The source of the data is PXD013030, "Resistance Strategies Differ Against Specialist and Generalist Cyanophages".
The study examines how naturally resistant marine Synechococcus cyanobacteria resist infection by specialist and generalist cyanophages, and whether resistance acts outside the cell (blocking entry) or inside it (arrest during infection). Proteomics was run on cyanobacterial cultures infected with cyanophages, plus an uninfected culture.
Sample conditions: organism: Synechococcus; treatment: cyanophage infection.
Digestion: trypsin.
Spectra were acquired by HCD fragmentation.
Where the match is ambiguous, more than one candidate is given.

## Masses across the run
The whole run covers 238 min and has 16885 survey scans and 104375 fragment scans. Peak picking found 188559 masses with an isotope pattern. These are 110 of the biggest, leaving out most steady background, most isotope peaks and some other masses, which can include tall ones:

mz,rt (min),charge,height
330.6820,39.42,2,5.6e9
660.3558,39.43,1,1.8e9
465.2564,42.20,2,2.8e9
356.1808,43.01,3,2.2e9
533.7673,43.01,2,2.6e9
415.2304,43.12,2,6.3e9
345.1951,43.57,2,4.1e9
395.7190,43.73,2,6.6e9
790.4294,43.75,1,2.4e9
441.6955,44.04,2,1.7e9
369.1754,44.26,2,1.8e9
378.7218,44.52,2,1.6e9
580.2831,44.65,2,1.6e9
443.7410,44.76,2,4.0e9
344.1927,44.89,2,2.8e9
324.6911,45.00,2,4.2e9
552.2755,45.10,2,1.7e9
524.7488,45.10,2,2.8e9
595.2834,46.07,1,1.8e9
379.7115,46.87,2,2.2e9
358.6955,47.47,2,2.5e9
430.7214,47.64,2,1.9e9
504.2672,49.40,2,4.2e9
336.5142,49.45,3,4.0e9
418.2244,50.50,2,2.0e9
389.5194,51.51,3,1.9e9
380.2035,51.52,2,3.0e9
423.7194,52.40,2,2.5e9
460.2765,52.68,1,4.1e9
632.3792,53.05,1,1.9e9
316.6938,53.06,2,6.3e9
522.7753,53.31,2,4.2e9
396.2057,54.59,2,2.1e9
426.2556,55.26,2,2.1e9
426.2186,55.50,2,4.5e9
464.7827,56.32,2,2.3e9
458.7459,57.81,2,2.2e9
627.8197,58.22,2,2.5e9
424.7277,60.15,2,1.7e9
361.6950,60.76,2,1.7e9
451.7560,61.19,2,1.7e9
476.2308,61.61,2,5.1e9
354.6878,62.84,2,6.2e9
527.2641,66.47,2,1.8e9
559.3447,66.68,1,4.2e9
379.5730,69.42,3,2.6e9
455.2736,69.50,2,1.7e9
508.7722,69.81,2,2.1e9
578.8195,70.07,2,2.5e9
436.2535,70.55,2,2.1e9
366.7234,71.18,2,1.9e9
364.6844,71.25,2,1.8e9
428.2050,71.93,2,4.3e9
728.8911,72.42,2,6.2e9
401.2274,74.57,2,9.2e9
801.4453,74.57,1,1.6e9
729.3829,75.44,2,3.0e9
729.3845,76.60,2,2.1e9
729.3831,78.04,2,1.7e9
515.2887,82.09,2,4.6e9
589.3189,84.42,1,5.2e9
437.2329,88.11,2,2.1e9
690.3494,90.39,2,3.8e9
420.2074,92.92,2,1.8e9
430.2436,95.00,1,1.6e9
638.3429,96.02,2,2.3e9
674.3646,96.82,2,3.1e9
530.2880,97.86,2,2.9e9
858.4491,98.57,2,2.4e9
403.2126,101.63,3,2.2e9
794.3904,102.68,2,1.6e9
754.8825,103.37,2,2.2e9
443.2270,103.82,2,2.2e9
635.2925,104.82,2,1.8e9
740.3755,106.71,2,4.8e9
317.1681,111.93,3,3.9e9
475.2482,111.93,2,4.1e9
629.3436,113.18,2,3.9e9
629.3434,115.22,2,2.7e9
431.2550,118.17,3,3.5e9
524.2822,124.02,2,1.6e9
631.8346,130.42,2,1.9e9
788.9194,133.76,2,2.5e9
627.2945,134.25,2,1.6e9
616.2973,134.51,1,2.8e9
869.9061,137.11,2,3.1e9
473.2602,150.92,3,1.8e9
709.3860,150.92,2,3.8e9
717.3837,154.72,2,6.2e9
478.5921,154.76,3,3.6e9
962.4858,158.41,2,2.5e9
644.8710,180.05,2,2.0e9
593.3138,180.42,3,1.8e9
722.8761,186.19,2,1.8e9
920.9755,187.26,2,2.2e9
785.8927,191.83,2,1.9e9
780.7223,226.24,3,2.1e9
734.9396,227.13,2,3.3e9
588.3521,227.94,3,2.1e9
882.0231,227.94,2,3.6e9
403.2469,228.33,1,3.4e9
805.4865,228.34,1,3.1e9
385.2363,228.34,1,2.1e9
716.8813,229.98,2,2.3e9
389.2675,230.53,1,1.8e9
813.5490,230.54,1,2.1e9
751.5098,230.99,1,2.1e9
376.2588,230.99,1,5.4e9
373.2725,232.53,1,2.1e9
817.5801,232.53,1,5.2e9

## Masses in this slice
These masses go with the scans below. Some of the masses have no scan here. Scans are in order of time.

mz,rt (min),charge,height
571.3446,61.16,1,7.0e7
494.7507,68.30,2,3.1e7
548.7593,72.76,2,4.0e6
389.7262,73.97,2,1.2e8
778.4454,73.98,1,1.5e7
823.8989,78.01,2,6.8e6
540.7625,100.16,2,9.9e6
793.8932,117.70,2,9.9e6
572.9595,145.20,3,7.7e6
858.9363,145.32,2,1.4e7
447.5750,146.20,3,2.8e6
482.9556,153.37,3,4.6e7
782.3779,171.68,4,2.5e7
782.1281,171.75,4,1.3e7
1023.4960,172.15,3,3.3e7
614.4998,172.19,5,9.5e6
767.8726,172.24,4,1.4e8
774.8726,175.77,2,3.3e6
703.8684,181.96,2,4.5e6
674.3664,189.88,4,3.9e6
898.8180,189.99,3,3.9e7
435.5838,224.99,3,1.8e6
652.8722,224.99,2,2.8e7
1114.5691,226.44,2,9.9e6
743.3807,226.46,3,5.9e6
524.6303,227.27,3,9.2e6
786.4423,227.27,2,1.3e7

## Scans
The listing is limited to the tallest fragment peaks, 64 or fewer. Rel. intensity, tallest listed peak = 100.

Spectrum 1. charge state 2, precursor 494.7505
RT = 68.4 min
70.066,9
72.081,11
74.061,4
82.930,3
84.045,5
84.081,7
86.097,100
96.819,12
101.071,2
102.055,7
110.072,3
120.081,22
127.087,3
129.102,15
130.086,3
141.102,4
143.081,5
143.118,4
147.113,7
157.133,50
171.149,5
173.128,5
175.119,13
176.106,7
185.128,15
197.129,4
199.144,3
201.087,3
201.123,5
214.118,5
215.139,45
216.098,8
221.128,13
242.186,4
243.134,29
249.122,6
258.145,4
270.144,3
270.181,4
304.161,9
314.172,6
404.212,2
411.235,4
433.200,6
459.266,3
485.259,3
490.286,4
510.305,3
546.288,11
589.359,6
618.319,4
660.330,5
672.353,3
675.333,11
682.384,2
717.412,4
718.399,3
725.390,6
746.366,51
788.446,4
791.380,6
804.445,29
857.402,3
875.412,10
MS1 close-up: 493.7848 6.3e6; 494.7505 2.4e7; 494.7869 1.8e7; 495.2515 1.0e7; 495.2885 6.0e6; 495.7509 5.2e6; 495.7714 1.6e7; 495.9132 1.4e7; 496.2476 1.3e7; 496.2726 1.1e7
Call: LEAELEER
Posterior probability: 99%
Fragment matches:
imm. E-H2O 84.045
imm. L/I 86.097
imm. E 102.055
y1 175.119
internal-EA 201.087
a2 215.139
b2 243.134
y2 304.161
b3 314.172
y3 433.200
y4 546.288
y5 675.333
y6 746.366
y7-H2O 857.402
y7 875.412

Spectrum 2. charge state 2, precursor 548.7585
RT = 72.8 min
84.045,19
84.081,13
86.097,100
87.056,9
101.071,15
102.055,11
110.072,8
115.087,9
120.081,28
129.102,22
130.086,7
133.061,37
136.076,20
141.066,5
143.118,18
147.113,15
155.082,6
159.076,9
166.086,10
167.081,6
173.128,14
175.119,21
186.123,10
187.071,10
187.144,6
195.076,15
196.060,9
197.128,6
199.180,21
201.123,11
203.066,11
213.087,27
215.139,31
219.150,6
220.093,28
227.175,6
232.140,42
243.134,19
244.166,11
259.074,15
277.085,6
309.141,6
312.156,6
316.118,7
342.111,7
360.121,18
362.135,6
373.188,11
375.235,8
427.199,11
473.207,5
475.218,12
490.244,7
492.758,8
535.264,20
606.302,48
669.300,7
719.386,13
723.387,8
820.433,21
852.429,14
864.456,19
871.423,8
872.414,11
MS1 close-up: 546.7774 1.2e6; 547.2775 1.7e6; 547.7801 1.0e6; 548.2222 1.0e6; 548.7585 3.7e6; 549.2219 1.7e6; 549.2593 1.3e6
Call: EM(ox)TLAC(cam)SIR
Posterior probability: 99%
Fragment matches:
imm. E-H2O 84.045
imm. L/I 86.097
a1 102.055
y1 175.119
b2-CH4SO 213.087
b2-H2O 259.074
b2 277.085
b3-H2O 360.121
y3 375.235
b4-H2O 473.207
y4 535.264
y5 606.302
y6 719.386
y7 820.433

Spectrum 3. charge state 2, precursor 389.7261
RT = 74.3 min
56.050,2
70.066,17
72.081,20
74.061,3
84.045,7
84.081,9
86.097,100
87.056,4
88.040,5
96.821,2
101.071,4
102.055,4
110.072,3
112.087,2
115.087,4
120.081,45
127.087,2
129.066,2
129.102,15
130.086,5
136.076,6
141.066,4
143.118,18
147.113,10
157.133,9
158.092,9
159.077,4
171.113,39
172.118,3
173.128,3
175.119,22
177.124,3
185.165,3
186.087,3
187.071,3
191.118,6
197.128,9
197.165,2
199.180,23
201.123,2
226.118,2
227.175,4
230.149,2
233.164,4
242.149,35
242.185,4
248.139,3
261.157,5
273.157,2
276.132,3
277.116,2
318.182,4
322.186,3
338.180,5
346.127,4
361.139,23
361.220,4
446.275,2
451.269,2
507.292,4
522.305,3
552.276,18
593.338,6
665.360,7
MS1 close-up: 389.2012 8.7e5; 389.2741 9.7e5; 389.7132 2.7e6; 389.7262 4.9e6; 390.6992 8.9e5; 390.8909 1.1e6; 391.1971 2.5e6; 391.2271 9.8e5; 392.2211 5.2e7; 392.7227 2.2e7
Call: LLGNSFK
Posterior probability: 85%
Close rivals: none of these (confidence 15%)
Fragment matches:
imm. K-NH3 84.081
imm. L/I 86.097
imm. N 87.056
imm. F 120.081
y1-H2O 129.102
y1-NH3 130.086
y1 147.113
a2 199.180
b2 227.175
y5 552.276
y6 665.360

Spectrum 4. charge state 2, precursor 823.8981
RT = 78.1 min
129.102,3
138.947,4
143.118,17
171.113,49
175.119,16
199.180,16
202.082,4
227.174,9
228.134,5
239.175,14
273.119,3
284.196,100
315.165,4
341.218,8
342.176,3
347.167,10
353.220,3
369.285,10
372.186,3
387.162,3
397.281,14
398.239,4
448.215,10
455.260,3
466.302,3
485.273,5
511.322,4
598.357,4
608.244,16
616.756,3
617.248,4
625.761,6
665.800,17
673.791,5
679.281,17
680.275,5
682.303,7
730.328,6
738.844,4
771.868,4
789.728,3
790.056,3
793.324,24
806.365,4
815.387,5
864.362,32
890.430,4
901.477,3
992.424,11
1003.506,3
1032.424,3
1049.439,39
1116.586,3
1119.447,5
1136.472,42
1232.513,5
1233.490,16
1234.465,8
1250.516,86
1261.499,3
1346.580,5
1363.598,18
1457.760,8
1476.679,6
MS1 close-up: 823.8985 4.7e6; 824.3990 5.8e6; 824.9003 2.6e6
Call: AVLINSGQANAC(cam)TGDR
Posterior probability: 99%
Fragment matches:
a2 143.118
b2 171.113
y1 175.119
internal-LI-CO 199.180
internal-NS 202.082
internal-LI 227.174
internal-IN 228.134
y2-NH3 273.119
b3 284.196
internal-INS 315.165
internal-LIN 341.218
y3 347.167
a4 369.285
internal-INSG 372.186
internal-NSGQ 387.162
b4 397.281
y4 448.215
b5 511.322
b6 598.357
y5 608.244
y12-H2O++ 616.756
y12-NH3++ 617.248
y12++ 625.761
y13-NH3++ 673.791
y6 679.281
y13++ 682.303
y14-NH3++ 730.328
y14++ 738.844
y7 793.324
parent-NH3++ 815.387
y8 864.362
y9 992.424
y10 1049.439
y11-NH3 1119.447
y11 1136.472
y12-H2O 1232.513
y12-NH3 1233.490
y12 1250.516
y13-NH3 1346.580
y13 1363.598
y14 1476.679

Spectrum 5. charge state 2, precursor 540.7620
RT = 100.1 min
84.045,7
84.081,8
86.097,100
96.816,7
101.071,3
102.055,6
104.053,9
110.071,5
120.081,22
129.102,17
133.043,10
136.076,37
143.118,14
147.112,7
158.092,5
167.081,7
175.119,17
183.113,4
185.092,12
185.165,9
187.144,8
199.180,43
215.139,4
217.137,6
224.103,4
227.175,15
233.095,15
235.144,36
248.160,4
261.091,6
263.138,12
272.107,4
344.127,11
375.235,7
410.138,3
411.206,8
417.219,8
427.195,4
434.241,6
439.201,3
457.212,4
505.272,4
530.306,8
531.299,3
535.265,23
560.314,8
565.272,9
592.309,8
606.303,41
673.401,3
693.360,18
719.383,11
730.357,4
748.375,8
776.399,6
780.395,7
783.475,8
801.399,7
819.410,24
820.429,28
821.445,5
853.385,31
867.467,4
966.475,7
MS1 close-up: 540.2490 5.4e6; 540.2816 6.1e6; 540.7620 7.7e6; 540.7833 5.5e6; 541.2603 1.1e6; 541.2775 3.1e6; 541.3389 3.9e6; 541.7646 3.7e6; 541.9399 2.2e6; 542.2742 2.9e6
Relative to scan 2, this peptide measures about 15.99 Da lighter. The peaks in common include that scan's y1, y3, y4, y5, y6 and y7. Moved by the same mass: that scan's b2 to 261.091.
Call: EMTLAC(cam)SIR
Posterior probability: 99%
Fragment matches:
imm. E-H2O 84.045
imm. L/I 86.097
a1 102.055
imm. M 104.053
imm. C(cam) 133.043
y1-NH3 158.092
y1 175.119
a2 233.095
b2 261.091
b3-H2O 344.127
y3 375.235
internal-MTLA 417.219
b4-H2O 457.212
y4 535.265
y5 606.303
y6 719.383
y7 820.429
Probably co-isolated: ILC(cam)TSAWTK (2+), giving y1 147.112, b2 227.175, y2 248.160, y3 434.241, y5 592.309, y6 693.360, y7 853.385, y8 966.475

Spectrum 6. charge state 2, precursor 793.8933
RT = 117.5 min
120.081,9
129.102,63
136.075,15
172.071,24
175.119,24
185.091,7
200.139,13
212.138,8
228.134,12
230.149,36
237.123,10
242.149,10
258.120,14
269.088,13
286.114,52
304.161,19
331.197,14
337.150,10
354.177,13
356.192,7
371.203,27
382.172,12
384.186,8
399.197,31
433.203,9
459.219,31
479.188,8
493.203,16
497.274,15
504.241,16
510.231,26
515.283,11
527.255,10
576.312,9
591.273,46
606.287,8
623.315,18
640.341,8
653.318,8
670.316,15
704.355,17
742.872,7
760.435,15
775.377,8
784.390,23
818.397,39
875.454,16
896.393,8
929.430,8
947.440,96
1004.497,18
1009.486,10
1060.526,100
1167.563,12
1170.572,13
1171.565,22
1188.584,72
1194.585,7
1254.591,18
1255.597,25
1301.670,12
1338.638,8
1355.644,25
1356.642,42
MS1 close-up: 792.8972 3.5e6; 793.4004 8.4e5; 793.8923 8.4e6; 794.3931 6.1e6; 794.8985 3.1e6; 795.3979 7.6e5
Call: GNNLQIENLSAEER
Posterior probability: 99%
Fragment matches:
b2 172.071
y1 175.119
internal-NL-CO 200.139
internal-NL 228.134
internal-LQ 242.149
a3 258.120
b3-NH3 269.088
b3 286.114
y2 304.161
internal-NLQ 356.192
a4 371.203
b4-NH3 382.172
b4 399.197
y3 433.203
y4 504.241
b5-NH3 510.231
b5 527.255
y5 591.273
b6-NH3 623.315
b6 640.341
y6 704.355
y7 818.397
y8-H2O 929.430
y8 947.440
y9 1060.526
y10-H2O 1170.572
y10-NH3 1171.565
y10 1188.584
y11 1301.670

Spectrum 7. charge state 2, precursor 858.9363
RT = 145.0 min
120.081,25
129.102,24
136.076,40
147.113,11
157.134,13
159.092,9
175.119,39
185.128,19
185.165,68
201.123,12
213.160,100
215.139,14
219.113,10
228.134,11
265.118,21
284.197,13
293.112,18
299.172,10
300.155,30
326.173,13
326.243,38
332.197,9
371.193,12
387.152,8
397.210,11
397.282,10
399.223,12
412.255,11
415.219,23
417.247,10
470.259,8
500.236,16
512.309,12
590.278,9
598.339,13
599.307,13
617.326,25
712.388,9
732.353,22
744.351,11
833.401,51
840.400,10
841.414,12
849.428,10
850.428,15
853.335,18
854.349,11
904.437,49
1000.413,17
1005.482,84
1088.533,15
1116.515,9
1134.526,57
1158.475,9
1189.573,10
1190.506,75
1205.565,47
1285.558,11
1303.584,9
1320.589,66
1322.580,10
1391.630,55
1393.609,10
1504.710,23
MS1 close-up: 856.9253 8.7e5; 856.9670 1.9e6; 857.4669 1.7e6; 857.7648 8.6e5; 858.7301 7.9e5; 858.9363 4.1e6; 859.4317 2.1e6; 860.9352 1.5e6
Call: LVLADAETATDAELER
Posterior probability: 99%
Fragment matches:
internal-LA-CO 157.134
y1 175.119
internal-LA 185.128
a2 185.165
b2 213.160
internal-VLA 284.197
internal-LAD 300.155
b3 326.243
internal-LADA 371.193
internal-ADAE 387.152
b4 397.282
internal-VLAD 399.223
y3 417.247
b5 512.309
y5 617.326
b7 712.388
y6 732.353
y14-NH3++ 744.351
y7 833.401
parent-NH3++ 850.428
y8 904.437
y9 1005.482
y10-H2O 1116.515
y10 1134.526
y11 1205.565
y12 1320.589
y13 1391.630
y14 1504.710

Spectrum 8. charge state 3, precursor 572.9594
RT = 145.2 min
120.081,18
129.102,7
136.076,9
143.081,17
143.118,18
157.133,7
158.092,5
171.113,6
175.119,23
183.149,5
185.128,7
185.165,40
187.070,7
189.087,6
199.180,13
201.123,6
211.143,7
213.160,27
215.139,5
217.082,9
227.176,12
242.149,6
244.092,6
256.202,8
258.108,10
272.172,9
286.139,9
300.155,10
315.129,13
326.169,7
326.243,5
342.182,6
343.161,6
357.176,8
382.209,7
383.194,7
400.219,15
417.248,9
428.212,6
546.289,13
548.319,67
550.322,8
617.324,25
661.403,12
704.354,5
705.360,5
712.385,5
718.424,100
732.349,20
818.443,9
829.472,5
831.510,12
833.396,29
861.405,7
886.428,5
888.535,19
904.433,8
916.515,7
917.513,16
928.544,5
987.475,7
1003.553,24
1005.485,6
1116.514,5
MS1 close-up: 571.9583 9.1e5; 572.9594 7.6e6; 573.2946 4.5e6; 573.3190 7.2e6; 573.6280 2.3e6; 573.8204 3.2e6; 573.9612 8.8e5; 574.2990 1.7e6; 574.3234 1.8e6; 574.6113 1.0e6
The same neutral mass as scan 7, at another charge and at about the same time. Shared peaks include scan 7's b7, y1, y3, y5, y6, y7, y8 and y9.
Call: LVLADAETATDAELER
Posterior probability: 99%
Fragment matches:
y1-NH3 158.092
y1 175.119
a2 185.165
b2 213.160
internal-ADA 258.108
internal-LAD 300.155
b3 326.243
y3-NH3 400.219
y3 417.248
y4 546.289
y5 617.324
b7 712.385
y6 732.349
y7 833.396
y8-H2O 886.428
y8 904.433
y9-H2O 987.475
y9 1005.485
y10-H2O 1116.514

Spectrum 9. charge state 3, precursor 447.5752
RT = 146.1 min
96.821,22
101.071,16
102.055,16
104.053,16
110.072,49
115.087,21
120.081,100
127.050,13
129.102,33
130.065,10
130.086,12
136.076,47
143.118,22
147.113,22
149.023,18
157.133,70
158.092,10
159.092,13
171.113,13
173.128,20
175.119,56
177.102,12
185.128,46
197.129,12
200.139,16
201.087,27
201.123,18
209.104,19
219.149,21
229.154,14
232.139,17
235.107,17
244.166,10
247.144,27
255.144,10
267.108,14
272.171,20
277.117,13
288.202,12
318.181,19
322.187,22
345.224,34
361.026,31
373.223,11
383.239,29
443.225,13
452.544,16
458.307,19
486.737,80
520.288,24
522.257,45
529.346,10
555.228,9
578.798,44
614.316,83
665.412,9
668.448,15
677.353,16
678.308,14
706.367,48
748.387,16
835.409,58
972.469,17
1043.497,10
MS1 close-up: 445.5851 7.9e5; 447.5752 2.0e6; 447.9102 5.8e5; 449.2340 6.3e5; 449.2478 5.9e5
Call: IALAHEWFTPR
Posterior probability: 99%
Fragment matches:
imm. E 102.055
imm. H 110.072
imm. F 120.081
a2 157.133
y1-NH3 158.092
imm. W 159.092
y1 175.119
b2 185.128
internal-AH 209.104
y2-NH3 255.144
internal-HE 267.108
y2 272.171
b6++ 318.181
internal-LAH 322.187
y3 373.223
y7++ 486.737
y4 520.288
y8++ 522.257
y9++ 578.798
y10++ 614.316
y5 706.367
y6 835.409
y7 972.469
y8 1043.497

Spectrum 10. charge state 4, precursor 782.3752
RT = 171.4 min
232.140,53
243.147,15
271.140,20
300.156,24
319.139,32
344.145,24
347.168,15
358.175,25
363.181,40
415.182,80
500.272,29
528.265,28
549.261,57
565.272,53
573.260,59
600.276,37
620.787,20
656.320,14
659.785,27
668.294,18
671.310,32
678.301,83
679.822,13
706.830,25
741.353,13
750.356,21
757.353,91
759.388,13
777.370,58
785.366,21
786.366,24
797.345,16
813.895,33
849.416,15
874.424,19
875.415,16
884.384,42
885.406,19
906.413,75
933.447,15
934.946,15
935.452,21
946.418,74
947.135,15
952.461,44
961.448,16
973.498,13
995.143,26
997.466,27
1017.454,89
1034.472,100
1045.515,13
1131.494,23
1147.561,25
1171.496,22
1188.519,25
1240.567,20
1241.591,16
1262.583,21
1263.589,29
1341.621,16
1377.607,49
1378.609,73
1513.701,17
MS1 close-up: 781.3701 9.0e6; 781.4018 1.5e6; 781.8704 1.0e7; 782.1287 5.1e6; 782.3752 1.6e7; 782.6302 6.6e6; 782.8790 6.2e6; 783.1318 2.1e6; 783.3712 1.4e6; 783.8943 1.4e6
Call: AAGAGGGTTAK(cm)DELGNAITATGWLSSHPEGDR
Posterior probability: 35%
Close rivals: none of these (confidence 65%)
Fragment matches:
a4 243.147
b4 271.140
internal-ELG 300.156
y3 347.168
internal-DELG 415.182
y5 573.260
y11++ 620.787
y12++ 671.310
y13++ 706.830
y14++ 757.353
y7 797.345
y15++ 813.895
y16++ 849.416
y8 884.384
y18++ 934.946
b21-NH3++ 935.452
y9 997.466
y11 1240.567
y12 1341.621
y14 1513.701

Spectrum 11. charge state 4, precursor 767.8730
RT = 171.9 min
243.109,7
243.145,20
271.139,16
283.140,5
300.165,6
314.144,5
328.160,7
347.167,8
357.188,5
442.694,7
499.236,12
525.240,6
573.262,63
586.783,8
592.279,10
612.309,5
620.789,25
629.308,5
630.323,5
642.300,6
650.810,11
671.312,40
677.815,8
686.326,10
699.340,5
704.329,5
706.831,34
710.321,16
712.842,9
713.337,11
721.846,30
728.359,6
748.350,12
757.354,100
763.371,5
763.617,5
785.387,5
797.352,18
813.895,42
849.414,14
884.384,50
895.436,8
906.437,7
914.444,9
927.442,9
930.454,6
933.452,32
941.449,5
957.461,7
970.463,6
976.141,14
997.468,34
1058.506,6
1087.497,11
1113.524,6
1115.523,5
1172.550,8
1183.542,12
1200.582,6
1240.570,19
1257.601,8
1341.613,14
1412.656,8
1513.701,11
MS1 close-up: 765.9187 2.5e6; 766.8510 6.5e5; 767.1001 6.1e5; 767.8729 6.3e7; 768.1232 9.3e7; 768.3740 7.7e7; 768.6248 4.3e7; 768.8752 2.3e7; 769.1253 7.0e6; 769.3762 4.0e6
Call: AAGAGGGTTAKDELGNAITATGWLSSHPEGDR
Posterior probability: 99%
Fragment matches:
internal-GNA 243.109
a4 243.145
b4 271.139
a5 300.165
b5 328.160
y3 347.167
y8++ 442.694
y9++ 499.236
b8-H2O 525.240
y5 573.262
y10++ 592.279
y11++ 620.789
b15++ 629.308
y12++ 671.312
b16-NH3++ 677.815
b16++ 686.326
y13++ 706.831
y6 710.321
b17-H2O++ 712.842
b17-NH3++ 713.337
b17++ 721.846
y14-H2O++ 748.350
y14++ 757.354
parent-H2O++++ 763.371
parent-NH3++++ 763.617
y22+++ 785.387
y7 797.352
y15++ 813.895
y16++ 849.414
y8 884.384
y26+++ 895.436
y17++ 906.437
y27+++ 914.444
y28+++ 933.452
y30+++ 976.141
y9 997.468
b13 1087.497
y21++ 1113.524
y10 1183.542
b14 1200.582
y11 1240.570
b15 1257.601
y12 1341.613
y13 1412.656
y14 1513.701

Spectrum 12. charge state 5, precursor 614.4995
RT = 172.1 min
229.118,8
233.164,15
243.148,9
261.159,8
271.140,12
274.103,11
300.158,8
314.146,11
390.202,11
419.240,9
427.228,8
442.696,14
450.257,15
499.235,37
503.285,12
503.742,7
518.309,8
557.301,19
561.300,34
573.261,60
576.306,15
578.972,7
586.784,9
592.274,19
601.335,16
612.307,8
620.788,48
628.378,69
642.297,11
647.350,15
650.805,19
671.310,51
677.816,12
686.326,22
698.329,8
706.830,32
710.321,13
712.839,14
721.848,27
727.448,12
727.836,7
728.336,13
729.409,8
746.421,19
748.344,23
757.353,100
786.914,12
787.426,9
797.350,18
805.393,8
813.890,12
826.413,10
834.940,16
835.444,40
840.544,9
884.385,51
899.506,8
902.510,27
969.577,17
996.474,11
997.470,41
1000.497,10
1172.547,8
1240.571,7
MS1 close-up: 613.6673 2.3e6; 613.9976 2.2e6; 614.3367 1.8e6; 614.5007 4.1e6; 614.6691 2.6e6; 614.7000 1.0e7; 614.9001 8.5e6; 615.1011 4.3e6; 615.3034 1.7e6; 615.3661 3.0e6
Same neutral mass as scan 11, in a different charge state and at about the same time. Shared peaks include that scan's y9++, y10++, y11, y11++, y12++, y13++, y14++ and y15++.
Call: AAGAGGGTTAKDELGNAITATGWLSSHPEGDR
Posterior probability: 90%
Fragment matches:
b4 271.140
y8++ 442.696
y9++ 499.235
y5 573.261
y10++ 592.274
y11++ 620.788
y12++ 671.310
b16-NH3++ 677.816
b16++ 686.326
y13++ 706.830
y6 710.321
b17-H2O++ 712.839
b17++ 721.848
y14-H2O++ 748.344
y14++ 757.353
y7 797.350
y15++ 813.890
y8 884.385
y9 997.470
y11 1240.571

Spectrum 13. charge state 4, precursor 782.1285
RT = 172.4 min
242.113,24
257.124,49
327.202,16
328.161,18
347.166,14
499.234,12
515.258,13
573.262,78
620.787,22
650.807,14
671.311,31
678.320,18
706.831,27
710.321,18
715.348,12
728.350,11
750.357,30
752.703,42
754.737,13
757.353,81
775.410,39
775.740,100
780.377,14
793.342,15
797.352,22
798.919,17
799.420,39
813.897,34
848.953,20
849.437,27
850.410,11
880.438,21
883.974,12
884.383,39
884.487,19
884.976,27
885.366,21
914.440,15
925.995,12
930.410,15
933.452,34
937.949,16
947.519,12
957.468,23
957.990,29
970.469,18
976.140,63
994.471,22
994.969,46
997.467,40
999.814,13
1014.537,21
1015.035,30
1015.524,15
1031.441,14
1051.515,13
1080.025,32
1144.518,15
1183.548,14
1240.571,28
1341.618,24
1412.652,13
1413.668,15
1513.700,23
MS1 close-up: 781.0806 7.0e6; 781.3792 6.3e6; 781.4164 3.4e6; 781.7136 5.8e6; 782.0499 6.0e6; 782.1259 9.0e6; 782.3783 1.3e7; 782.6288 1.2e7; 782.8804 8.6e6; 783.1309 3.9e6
Relative to scan 11, the neutral mass is about 57.02 Da heavier. The peaks in common include that scan's y13, y13++, y14, y14++, y15++, y27+++, y28+++ and y30+++. Shifted by that mass, divided by the ion's charge: scan 11's b4 to 328.161, b13 to 1144.518, b17++ to 750.357.
Call: (cam)-AAGAGGGTTAKDELGNAITATGWLSSHPEGDR
Posterior probability: 80%
Close rivals: none of these (confidence 20%)
Fragment matches:
b3 257.124
b4 328.161
y3 347.166
y5 573.262
y11++ 620.787
y12++ 671.311
y13++ 706.831
y6 710.321
b17++ 750.357
y14++ 757.353
y7 797.352
y15++ 813.897
y8 884.383
y27+++ 914.440
y28+++ 933.452
y30+++ 976.140
y9 997.467
y31+++ 999.814
b13 1144.518
y10 1183.548
y11 1240.571
y12 1341.618
y13 1412.652
y14 1513.700

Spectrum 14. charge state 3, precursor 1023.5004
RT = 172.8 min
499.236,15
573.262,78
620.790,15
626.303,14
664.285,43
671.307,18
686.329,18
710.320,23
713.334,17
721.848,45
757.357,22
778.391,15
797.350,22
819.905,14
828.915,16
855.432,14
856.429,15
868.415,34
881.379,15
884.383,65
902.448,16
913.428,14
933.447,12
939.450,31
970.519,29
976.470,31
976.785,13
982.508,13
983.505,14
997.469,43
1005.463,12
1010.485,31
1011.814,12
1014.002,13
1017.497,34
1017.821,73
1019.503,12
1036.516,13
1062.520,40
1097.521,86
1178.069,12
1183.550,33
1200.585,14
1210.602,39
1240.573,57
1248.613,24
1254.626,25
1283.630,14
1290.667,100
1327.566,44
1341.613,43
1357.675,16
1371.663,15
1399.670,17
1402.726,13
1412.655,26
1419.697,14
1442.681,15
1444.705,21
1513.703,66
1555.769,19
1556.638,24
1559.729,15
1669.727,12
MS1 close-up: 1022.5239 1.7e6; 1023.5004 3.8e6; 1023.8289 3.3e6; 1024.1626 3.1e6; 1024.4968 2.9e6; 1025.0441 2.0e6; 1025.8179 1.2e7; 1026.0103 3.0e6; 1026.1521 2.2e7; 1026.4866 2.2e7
The same neutral mass as scan 11, at another charge. Shared peaks include scan 11's y10, y11, y11++, y12, y12++, y13, y14 and y14++.
Call: AAGAGGGTTAKDELGNAITATGWLSSHPEGDR
Posterior probability: 90%
Fragment matches:
y9++ 499.236
y5 573.262
y11++ 620.790
y12++ 671.307
b16++ 686.329
y6 710.320
b17-NH3++ 713.334
b17++ 721.848
y14++ 757.357
b18++ 778.391
y7 797.350
b19-H2O++ 819.905
b19++ 828.915
b20-H2O++ 855.432
y8 884.383
y9 997.469
parent-H2O+++ 1017.497
parent-NH3+++ 1017.821
b23++ 1036.516
y10 1183.550
b14 1200.585
y11 1240.573
b27++ 1248.613
y12 1341.613
b16 1371.663
y28++ 1399.670
y13 1412.655
b17 1442.681
y14 1513.703
b18 1555.769

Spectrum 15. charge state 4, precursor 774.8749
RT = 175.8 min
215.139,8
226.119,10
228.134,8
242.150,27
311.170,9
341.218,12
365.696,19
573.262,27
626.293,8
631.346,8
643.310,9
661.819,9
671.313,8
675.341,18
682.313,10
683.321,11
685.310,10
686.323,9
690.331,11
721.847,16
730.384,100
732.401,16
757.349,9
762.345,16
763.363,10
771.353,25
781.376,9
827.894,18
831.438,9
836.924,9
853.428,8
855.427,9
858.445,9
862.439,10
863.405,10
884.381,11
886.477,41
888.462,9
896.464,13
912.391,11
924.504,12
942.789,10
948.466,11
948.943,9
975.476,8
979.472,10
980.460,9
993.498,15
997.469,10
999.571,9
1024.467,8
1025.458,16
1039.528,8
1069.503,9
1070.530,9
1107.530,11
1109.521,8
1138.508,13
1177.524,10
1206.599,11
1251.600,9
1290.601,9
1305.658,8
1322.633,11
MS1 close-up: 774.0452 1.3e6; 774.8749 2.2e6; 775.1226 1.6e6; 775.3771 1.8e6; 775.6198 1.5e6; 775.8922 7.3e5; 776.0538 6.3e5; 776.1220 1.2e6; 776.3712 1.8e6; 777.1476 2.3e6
Call: AAGAGGGTTAKDELGNAITAT(fo)GWLSSHPEGDR
Posterior probability: 10%
Close rivals: AAGAGGGTTAKDELGNAIT(fo)ATGWLSSHPEGDR (confidence 10%); AAGAGGGTTAKDELGNAITATGWLS(fo)SHPEGDR (confidence 10%); AAGAGGGTTAKDELGNAITATGWLSS(fo)HPEGDR (confidence 10%); none of these (confidence 60%)
Too few site-determining ions to place the modification firmly.
Fragment matches, taking the likeliest candidate:
y5 573.262
b9-H2O 626.293
y12++ 685.310
b16++ 686.323
b17++ 721.847
y14-H2O++ 762.345
y14++ 771.353
y15++ 827.894
b20-H2O++ 855.427
y16++ 863.405
y8 884.381
y28+++ 942.789
b22-H2O++ 948.466
y18++ 948.943
y9 997.469

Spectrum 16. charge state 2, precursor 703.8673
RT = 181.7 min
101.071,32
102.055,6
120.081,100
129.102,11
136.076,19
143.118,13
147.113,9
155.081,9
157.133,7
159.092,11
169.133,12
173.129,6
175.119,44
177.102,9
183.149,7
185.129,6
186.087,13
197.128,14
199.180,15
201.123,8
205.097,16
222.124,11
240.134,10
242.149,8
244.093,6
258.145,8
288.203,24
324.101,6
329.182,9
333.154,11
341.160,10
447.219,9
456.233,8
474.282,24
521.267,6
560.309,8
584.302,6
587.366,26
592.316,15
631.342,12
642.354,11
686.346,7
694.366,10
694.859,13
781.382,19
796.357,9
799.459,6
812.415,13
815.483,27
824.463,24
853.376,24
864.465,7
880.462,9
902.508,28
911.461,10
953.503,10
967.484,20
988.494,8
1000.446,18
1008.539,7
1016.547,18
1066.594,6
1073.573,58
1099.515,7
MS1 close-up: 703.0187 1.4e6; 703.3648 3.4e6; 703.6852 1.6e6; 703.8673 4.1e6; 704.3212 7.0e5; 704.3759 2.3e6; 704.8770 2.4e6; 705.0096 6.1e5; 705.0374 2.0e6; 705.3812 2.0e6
Call: FGQGNSLDLWIR with an M+1 precursor
Posterior probability: 99%
Fragment matches:
imm. Q 101.071
imm. F 120.081
imm. W 159.092
internal-SL-CO 173.129
y1 175.119
a2 177.102
internal-GQ 186.087
internal-SL 201.123
b2 205.097
y2 288.203
b3 333.154
y3 474.282
y4 587.366
y10-H2O++ 592.316
parent-H2O++ 694.366
y6 815.483
y7 902.508
y8 1016.547
y9 1073.573

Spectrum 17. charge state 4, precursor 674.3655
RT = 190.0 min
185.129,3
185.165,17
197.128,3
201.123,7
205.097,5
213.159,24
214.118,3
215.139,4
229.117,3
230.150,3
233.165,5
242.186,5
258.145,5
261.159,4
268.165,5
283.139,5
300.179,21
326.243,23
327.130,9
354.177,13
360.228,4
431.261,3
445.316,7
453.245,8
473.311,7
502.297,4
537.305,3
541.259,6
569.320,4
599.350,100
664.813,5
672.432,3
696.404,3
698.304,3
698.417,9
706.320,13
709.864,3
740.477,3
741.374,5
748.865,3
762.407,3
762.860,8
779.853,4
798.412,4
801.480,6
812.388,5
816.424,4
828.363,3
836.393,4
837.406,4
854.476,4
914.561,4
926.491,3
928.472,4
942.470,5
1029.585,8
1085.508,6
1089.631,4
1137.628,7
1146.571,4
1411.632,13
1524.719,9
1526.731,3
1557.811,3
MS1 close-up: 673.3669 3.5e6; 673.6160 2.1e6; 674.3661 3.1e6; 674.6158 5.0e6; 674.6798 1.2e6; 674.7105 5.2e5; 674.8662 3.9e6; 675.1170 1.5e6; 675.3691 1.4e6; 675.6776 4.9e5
Call: LVLFPGLSADSAEKEPGGDLVPANAVK
Posterior probability: 90%
Fragment matches:
a2 185.165
internal-VP 197.128
internal-LS 201.123
b2 213.159
internal-DL 229.117
internal-EK-CO 230.150
internal-LF-CO 233.165
internal-EK 258.145
internal-LF 261.159
internal-PGL 268.165
internal-PAN 283.139
y6++ 300.179
b3 326.243
internal-PGGD 327.130
internal-PANA 354.177
internal-VLF 360.228
y4 431.261
a4 445.316
internal-PANAV 453.245
b4 473.311
y5 502.297
internal-PGLSAD 541.259
y12++ 569.320
y6 599.350
y7 698.417
y23+++ 741.374
y15++ 762.407
b19++ 942.470
y12 1137.628
b15 1557.811

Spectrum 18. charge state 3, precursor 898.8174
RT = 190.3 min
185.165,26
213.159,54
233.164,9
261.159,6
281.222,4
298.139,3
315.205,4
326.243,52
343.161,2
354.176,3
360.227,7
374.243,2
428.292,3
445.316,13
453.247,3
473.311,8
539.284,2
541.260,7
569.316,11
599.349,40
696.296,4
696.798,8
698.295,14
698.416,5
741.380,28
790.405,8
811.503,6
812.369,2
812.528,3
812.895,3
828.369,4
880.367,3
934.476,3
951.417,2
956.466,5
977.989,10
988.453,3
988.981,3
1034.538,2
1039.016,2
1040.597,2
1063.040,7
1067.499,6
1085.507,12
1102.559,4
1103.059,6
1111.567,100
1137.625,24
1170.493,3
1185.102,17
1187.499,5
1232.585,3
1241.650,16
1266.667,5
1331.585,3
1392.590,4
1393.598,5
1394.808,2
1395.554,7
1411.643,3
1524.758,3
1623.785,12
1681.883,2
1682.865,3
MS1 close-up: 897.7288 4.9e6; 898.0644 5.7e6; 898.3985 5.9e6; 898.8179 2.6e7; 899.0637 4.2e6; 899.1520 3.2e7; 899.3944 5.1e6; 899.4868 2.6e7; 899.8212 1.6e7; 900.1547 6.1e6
The same neutral mass as scan 17, at another charge and at about the same time. The peaks in common include that scan's b2, b3, b4, y6, y7, y12 and y12++.
Call: LVLFPGLSADSAEKEPGGDLVPANAVK
Posterior probability: 99%
Fragment matches:
a2 185.165
b2 213.159
internal-LF-CO 233.164
internal-LF 261.159
b3 326.243
internal-GGDL 343.161
internal-PANA 354.176
internal-VLF 360.227
a4 445.316
internal-PANAV 453.247
b4 473.311
internal-PGGDLV 539.284
internal-PGLSAD 541.260
y12++ 569.316
y6 599.349
y7 698.416
y24+++ 790.405
y8 811.503
y19++ 934.476
y20++ 977.989
y21++ 1034.538
y22++ 1063.040
y23-H2O++ 1102.559
y23-NH3++ 1103.059
y23++ 1111.567
y12 1137.625
y24++ 1185.102
y25++ 1241.650
y13 1266.667
y17 1681.883

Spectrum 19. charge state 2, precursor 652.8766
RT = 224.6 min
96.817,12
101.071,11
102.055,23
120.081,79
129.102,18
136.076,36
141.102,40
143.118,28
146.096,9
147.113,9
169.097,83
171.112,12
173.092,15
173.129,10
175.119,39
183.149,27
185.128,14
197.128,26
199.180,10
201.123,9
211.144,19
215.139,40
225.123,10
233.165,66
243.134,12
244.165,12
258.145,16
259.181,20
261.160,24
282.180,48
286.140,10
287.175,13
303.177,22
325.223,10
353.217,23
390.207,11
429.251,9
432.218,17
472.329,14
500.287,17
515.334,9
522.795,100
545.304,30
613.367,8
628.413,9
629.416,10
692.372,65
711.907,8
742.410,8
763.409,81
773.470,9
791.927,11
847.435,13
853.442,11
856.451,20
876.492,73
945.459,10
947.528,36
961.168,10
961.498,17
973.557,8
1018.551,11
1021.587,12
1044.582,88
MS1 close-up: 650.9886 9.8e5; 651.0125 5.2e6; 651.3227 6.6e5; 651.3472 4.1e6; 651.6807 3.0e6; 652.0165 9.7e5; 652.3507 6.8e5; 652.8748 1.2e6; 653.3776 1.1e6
Call: FLPALAFIEGAR
Posterior probability: 90%
Fragment matches:
imm. E 102.055
imm. F 120.081
internal-PA-CO 141.102
internal-PA 169.097
y1 175.119
internal-LP-CO 183.149
internal-AL 185.128
internal-LP 211.144
internal-IE-CO 215.139
internal-IE-H2O 225.123
a2 233.165
internal-IE 243.134
b2 261.160
internal-LPA 282.180
y3 303.177
internal-PALA 353.217
b4 429.251
y4 432.218
internal-PALAF 500.287
y10++ 522.795
y5 545.304
b6 613.367
y6 692.372
y7 763.409
y8 876.492
y9 947.528
y10 1044.582

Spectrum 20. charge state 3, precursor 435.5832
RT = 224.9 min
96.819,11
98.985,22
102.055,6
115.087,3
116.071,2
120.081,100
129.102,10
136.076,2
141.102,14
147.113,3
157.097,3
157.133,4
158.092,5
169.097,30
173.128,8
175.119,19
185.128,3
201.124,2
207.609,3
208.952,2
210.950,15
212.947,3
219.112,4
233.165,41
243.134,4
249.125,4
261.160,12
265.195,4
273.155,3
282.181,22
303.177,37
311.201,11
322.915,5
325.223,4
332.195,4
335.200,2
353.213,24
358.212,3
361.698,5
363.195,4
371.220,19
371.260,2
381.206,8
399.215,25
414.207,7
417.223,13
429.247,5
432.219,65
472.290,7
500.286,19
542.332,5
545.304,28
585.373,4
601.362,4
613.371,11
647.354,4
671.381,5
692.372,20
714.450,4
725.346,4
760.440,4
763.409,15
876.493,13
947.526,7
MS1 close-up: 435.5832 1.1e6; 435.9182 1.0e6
Same neutral mass as scan 19, in a different charge state and at about the same time. Recurring here: scan 19's y1, y3, y4, y5, y6, y7, y8 and y9.
Call: FLPALAFIEGAR
Posterior probability: 99%
Fragment matches:
imm. E 102.055
imm. F 120.081
internal-PA-CO 141.102
internal-AL-CO 157.133
y1-NH3 158.092
internal-PA 169.097
y1 175.119
internal-AL 185.128
y4-H2O++ 207.609
internal-AF 219.112
a2 233.165
internal-IE 243.134
b2 261.160
y5++ 273.155
internal-LPA 282.181
y3 303.177
internal-LAF 332.195
b3 358.212
y4-H2O 414.207
b4 429.247
y4 432.219
internal-PALAF 500.286
b5 542.332
y5 545.304
a6 585.373
b6 613.371
y6 692.372
b7 760.440
y7 763.409
y8 876.493
y9 947.526

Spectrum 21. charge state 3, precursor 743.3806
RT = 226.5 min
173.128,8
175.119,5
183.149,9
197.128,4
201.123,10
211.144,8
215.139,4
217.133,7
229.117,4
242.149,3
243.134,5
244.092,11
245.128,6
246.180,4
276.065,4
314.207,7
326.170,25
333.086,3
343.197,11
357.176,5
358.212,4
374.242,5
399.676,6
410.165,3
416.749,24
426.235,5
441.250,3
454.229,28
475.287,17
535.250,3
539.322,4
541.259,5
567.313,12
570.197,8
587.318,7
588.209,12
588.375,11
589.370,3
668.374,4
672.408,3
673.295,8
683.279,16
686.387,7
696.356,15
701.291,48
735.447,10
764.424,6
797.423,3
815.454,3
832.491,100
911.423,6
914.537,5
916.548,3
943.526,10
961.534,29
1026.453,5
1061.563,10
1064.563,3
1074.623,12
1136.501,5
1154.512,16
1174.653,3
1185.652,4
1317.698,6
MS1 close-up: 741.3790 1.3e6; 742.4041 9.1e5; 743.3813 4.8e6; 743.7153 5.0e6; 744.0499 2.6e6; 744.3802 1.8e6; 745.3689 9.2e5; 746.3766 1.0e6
Call: C(cam)DGPSALPLDQLEPFLTQVK
Posterior probability: 99%
Fragment matches:
internal-LP-CO 183.149
internal-LT-H2O 197.128
internal-LD-CO 201.123
internal-LP 211.144
internal-LT 215.139
internal-PF-CO 217.133
internal-LD 229.117
internal-QL 242.149
internal-LE 243.134
internal-DQ 244.092
internal-PF 245.128
y2 246.180
b2 276.065
internal-PLD 326.170
b3 333.086
internal-LTQ 343.197
internal-LDQ 357.176
internal-PFL 358.212
y3 374.242
y7++ 416.749
internal-PLDQ 454.229
y4 475.287
internal-PLDQL 567.313
b6-H2O 570.197
internal-PFLTQ 587.318
b6 588.209
y5 588.375
a7 673.295
b7-H2O 683.279
internal-PFLTQV 686.387
internal-PLDQLE 696.356
b7 701.291
y6 735.447
y13++ 764.424
y7 832.491
b9 911.423
y8-H2O 943.526
y8 961.534
b10 1026.453
y9 1074.623
b11-H2O 1136.501
b11 1154.512
y10-NH3 1185.652
y11 1317.698

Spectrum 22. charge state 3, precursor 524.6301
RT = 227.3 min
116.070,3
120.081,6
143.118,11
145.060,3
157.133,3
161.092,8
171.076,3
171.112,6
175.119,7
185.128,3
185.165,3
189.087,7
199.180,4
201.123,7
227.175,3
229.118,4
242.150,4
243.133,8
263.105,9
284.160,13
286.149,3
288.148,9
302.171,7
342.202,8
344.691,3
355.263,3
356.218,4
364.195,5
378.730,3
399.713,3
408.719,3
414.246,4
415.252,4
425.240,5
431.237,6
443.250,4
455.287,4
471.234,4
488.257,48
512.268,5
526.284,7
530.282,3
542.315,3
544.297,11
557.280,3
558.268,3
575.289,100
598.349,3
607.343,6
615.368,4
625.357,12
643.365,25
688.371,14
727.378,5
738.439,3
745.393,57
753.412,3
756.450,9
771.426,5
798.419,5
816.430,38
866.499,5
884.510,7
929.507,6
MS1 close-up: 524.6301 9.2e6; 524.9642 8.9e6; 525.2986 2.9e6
Call: TSLLEVIAGLSGQQR
Posterior probability: 99%
Fragment matches:
internal-GL-CO 143.118
internal-SG 145.060
internal-IA-CO 157.133
a2 161.092
b2-H2O 171.076
internal-GL 171.112
y1 175.119
internal-IA 185.128
b2 189.087
internal-LL-CO 199.180
internal-SL 201.123
internal-LL 227.175
internal-EV 229.118
internal-IAG 242.150
internal-LE 243.133
b3-H2O 284.160
y2-NH3 286.149
y5++ 288.148
b3 302.171
internal-LEV 342.202
y6++ 344.691
internal-LLE 356.218
y7-H2O++ 364.195
y8-H2O++ 399.713
y8++ 408.719
b4 415.252
y3 431.237
internal-SLLE 443.250
internal-LLEV 455.287
y4-NH3 471.234
y4 488.257
b5-H2O 526.284
b5 544.297
y5-H2O 557.280
y5 575.289
a6 615.368
b6-H2O 625.357
b6 643.365
y6 688.371
y7-H2O 727.378
b7-H2O 738.439
y7 745.393
b7 756.450
y8-H2O 798.419
y8 816.430
b9-H2O 866.499
b9 884.510
y9 929.507

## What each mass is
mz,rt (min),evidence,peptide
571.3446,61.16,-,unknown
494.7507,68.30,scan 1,LEAELEER
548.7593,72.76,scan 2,EM(ox)TLAC(cam)SIR
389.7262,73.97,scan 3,LLGNSFK
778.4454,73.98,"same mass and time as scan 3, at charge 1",LLGNSFK
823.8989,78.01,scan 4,AVLINSGQANAC(cam)TGDR
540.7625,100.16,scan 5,EMTLAC(cam)SIR
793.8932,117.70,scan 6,GNNLQIENLSAEER
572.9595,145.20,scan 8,LVLADAETATDAELER
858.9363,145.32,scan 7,LVLADAETATDAELER
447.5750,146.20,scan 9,IALAHEWFTPR
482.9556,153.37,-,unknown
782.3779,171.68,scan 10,AAGAGGGTTAK(cm)DELGNAITATGWLSSHPEGDR (only a guess)
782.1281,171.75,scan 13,(cam)-AAGAGGGTTAKDELGNAITATGWLSSHPEGDR (uncertain)
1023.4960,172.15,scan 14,AAGAGGGTTAKDELGNAITATGWLSSHPEGDR
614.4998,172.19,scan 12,AAGAGGGTTAKDELGNAITATGWLSSHPEGDR
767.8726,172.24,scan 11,AAGAGGGTTAKDELGNAITATGWLSSHPEGDR
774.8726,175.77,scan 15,AAGAGGGTTAKDELGNAITAT(fo)GWLSSHPEGDR (only a guess)
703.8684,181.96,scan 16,FGQGNSLDLWIR with an M+1 precursor
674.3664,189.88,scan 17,LVLFPGLSADSAEKEPGGDLVPANAVK
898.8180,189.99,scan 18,LVLFPGLSADSAEKEPGGDLVPANAVK
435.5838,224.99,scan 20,FLPALAFIEGAR
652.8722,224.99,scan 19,FLPALAFIEGAR
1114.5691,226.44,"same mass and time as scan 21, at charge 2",C(cam)DGPSALPLDQLEPFLTQVK
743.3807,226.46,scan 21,C(cam)DGPSALPLDQLEPFLTQVK
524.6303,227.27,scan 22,TSLLEVIAGLSGQQR
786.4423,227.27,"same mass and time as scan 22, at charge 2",TSLLEVIAGLSGQQR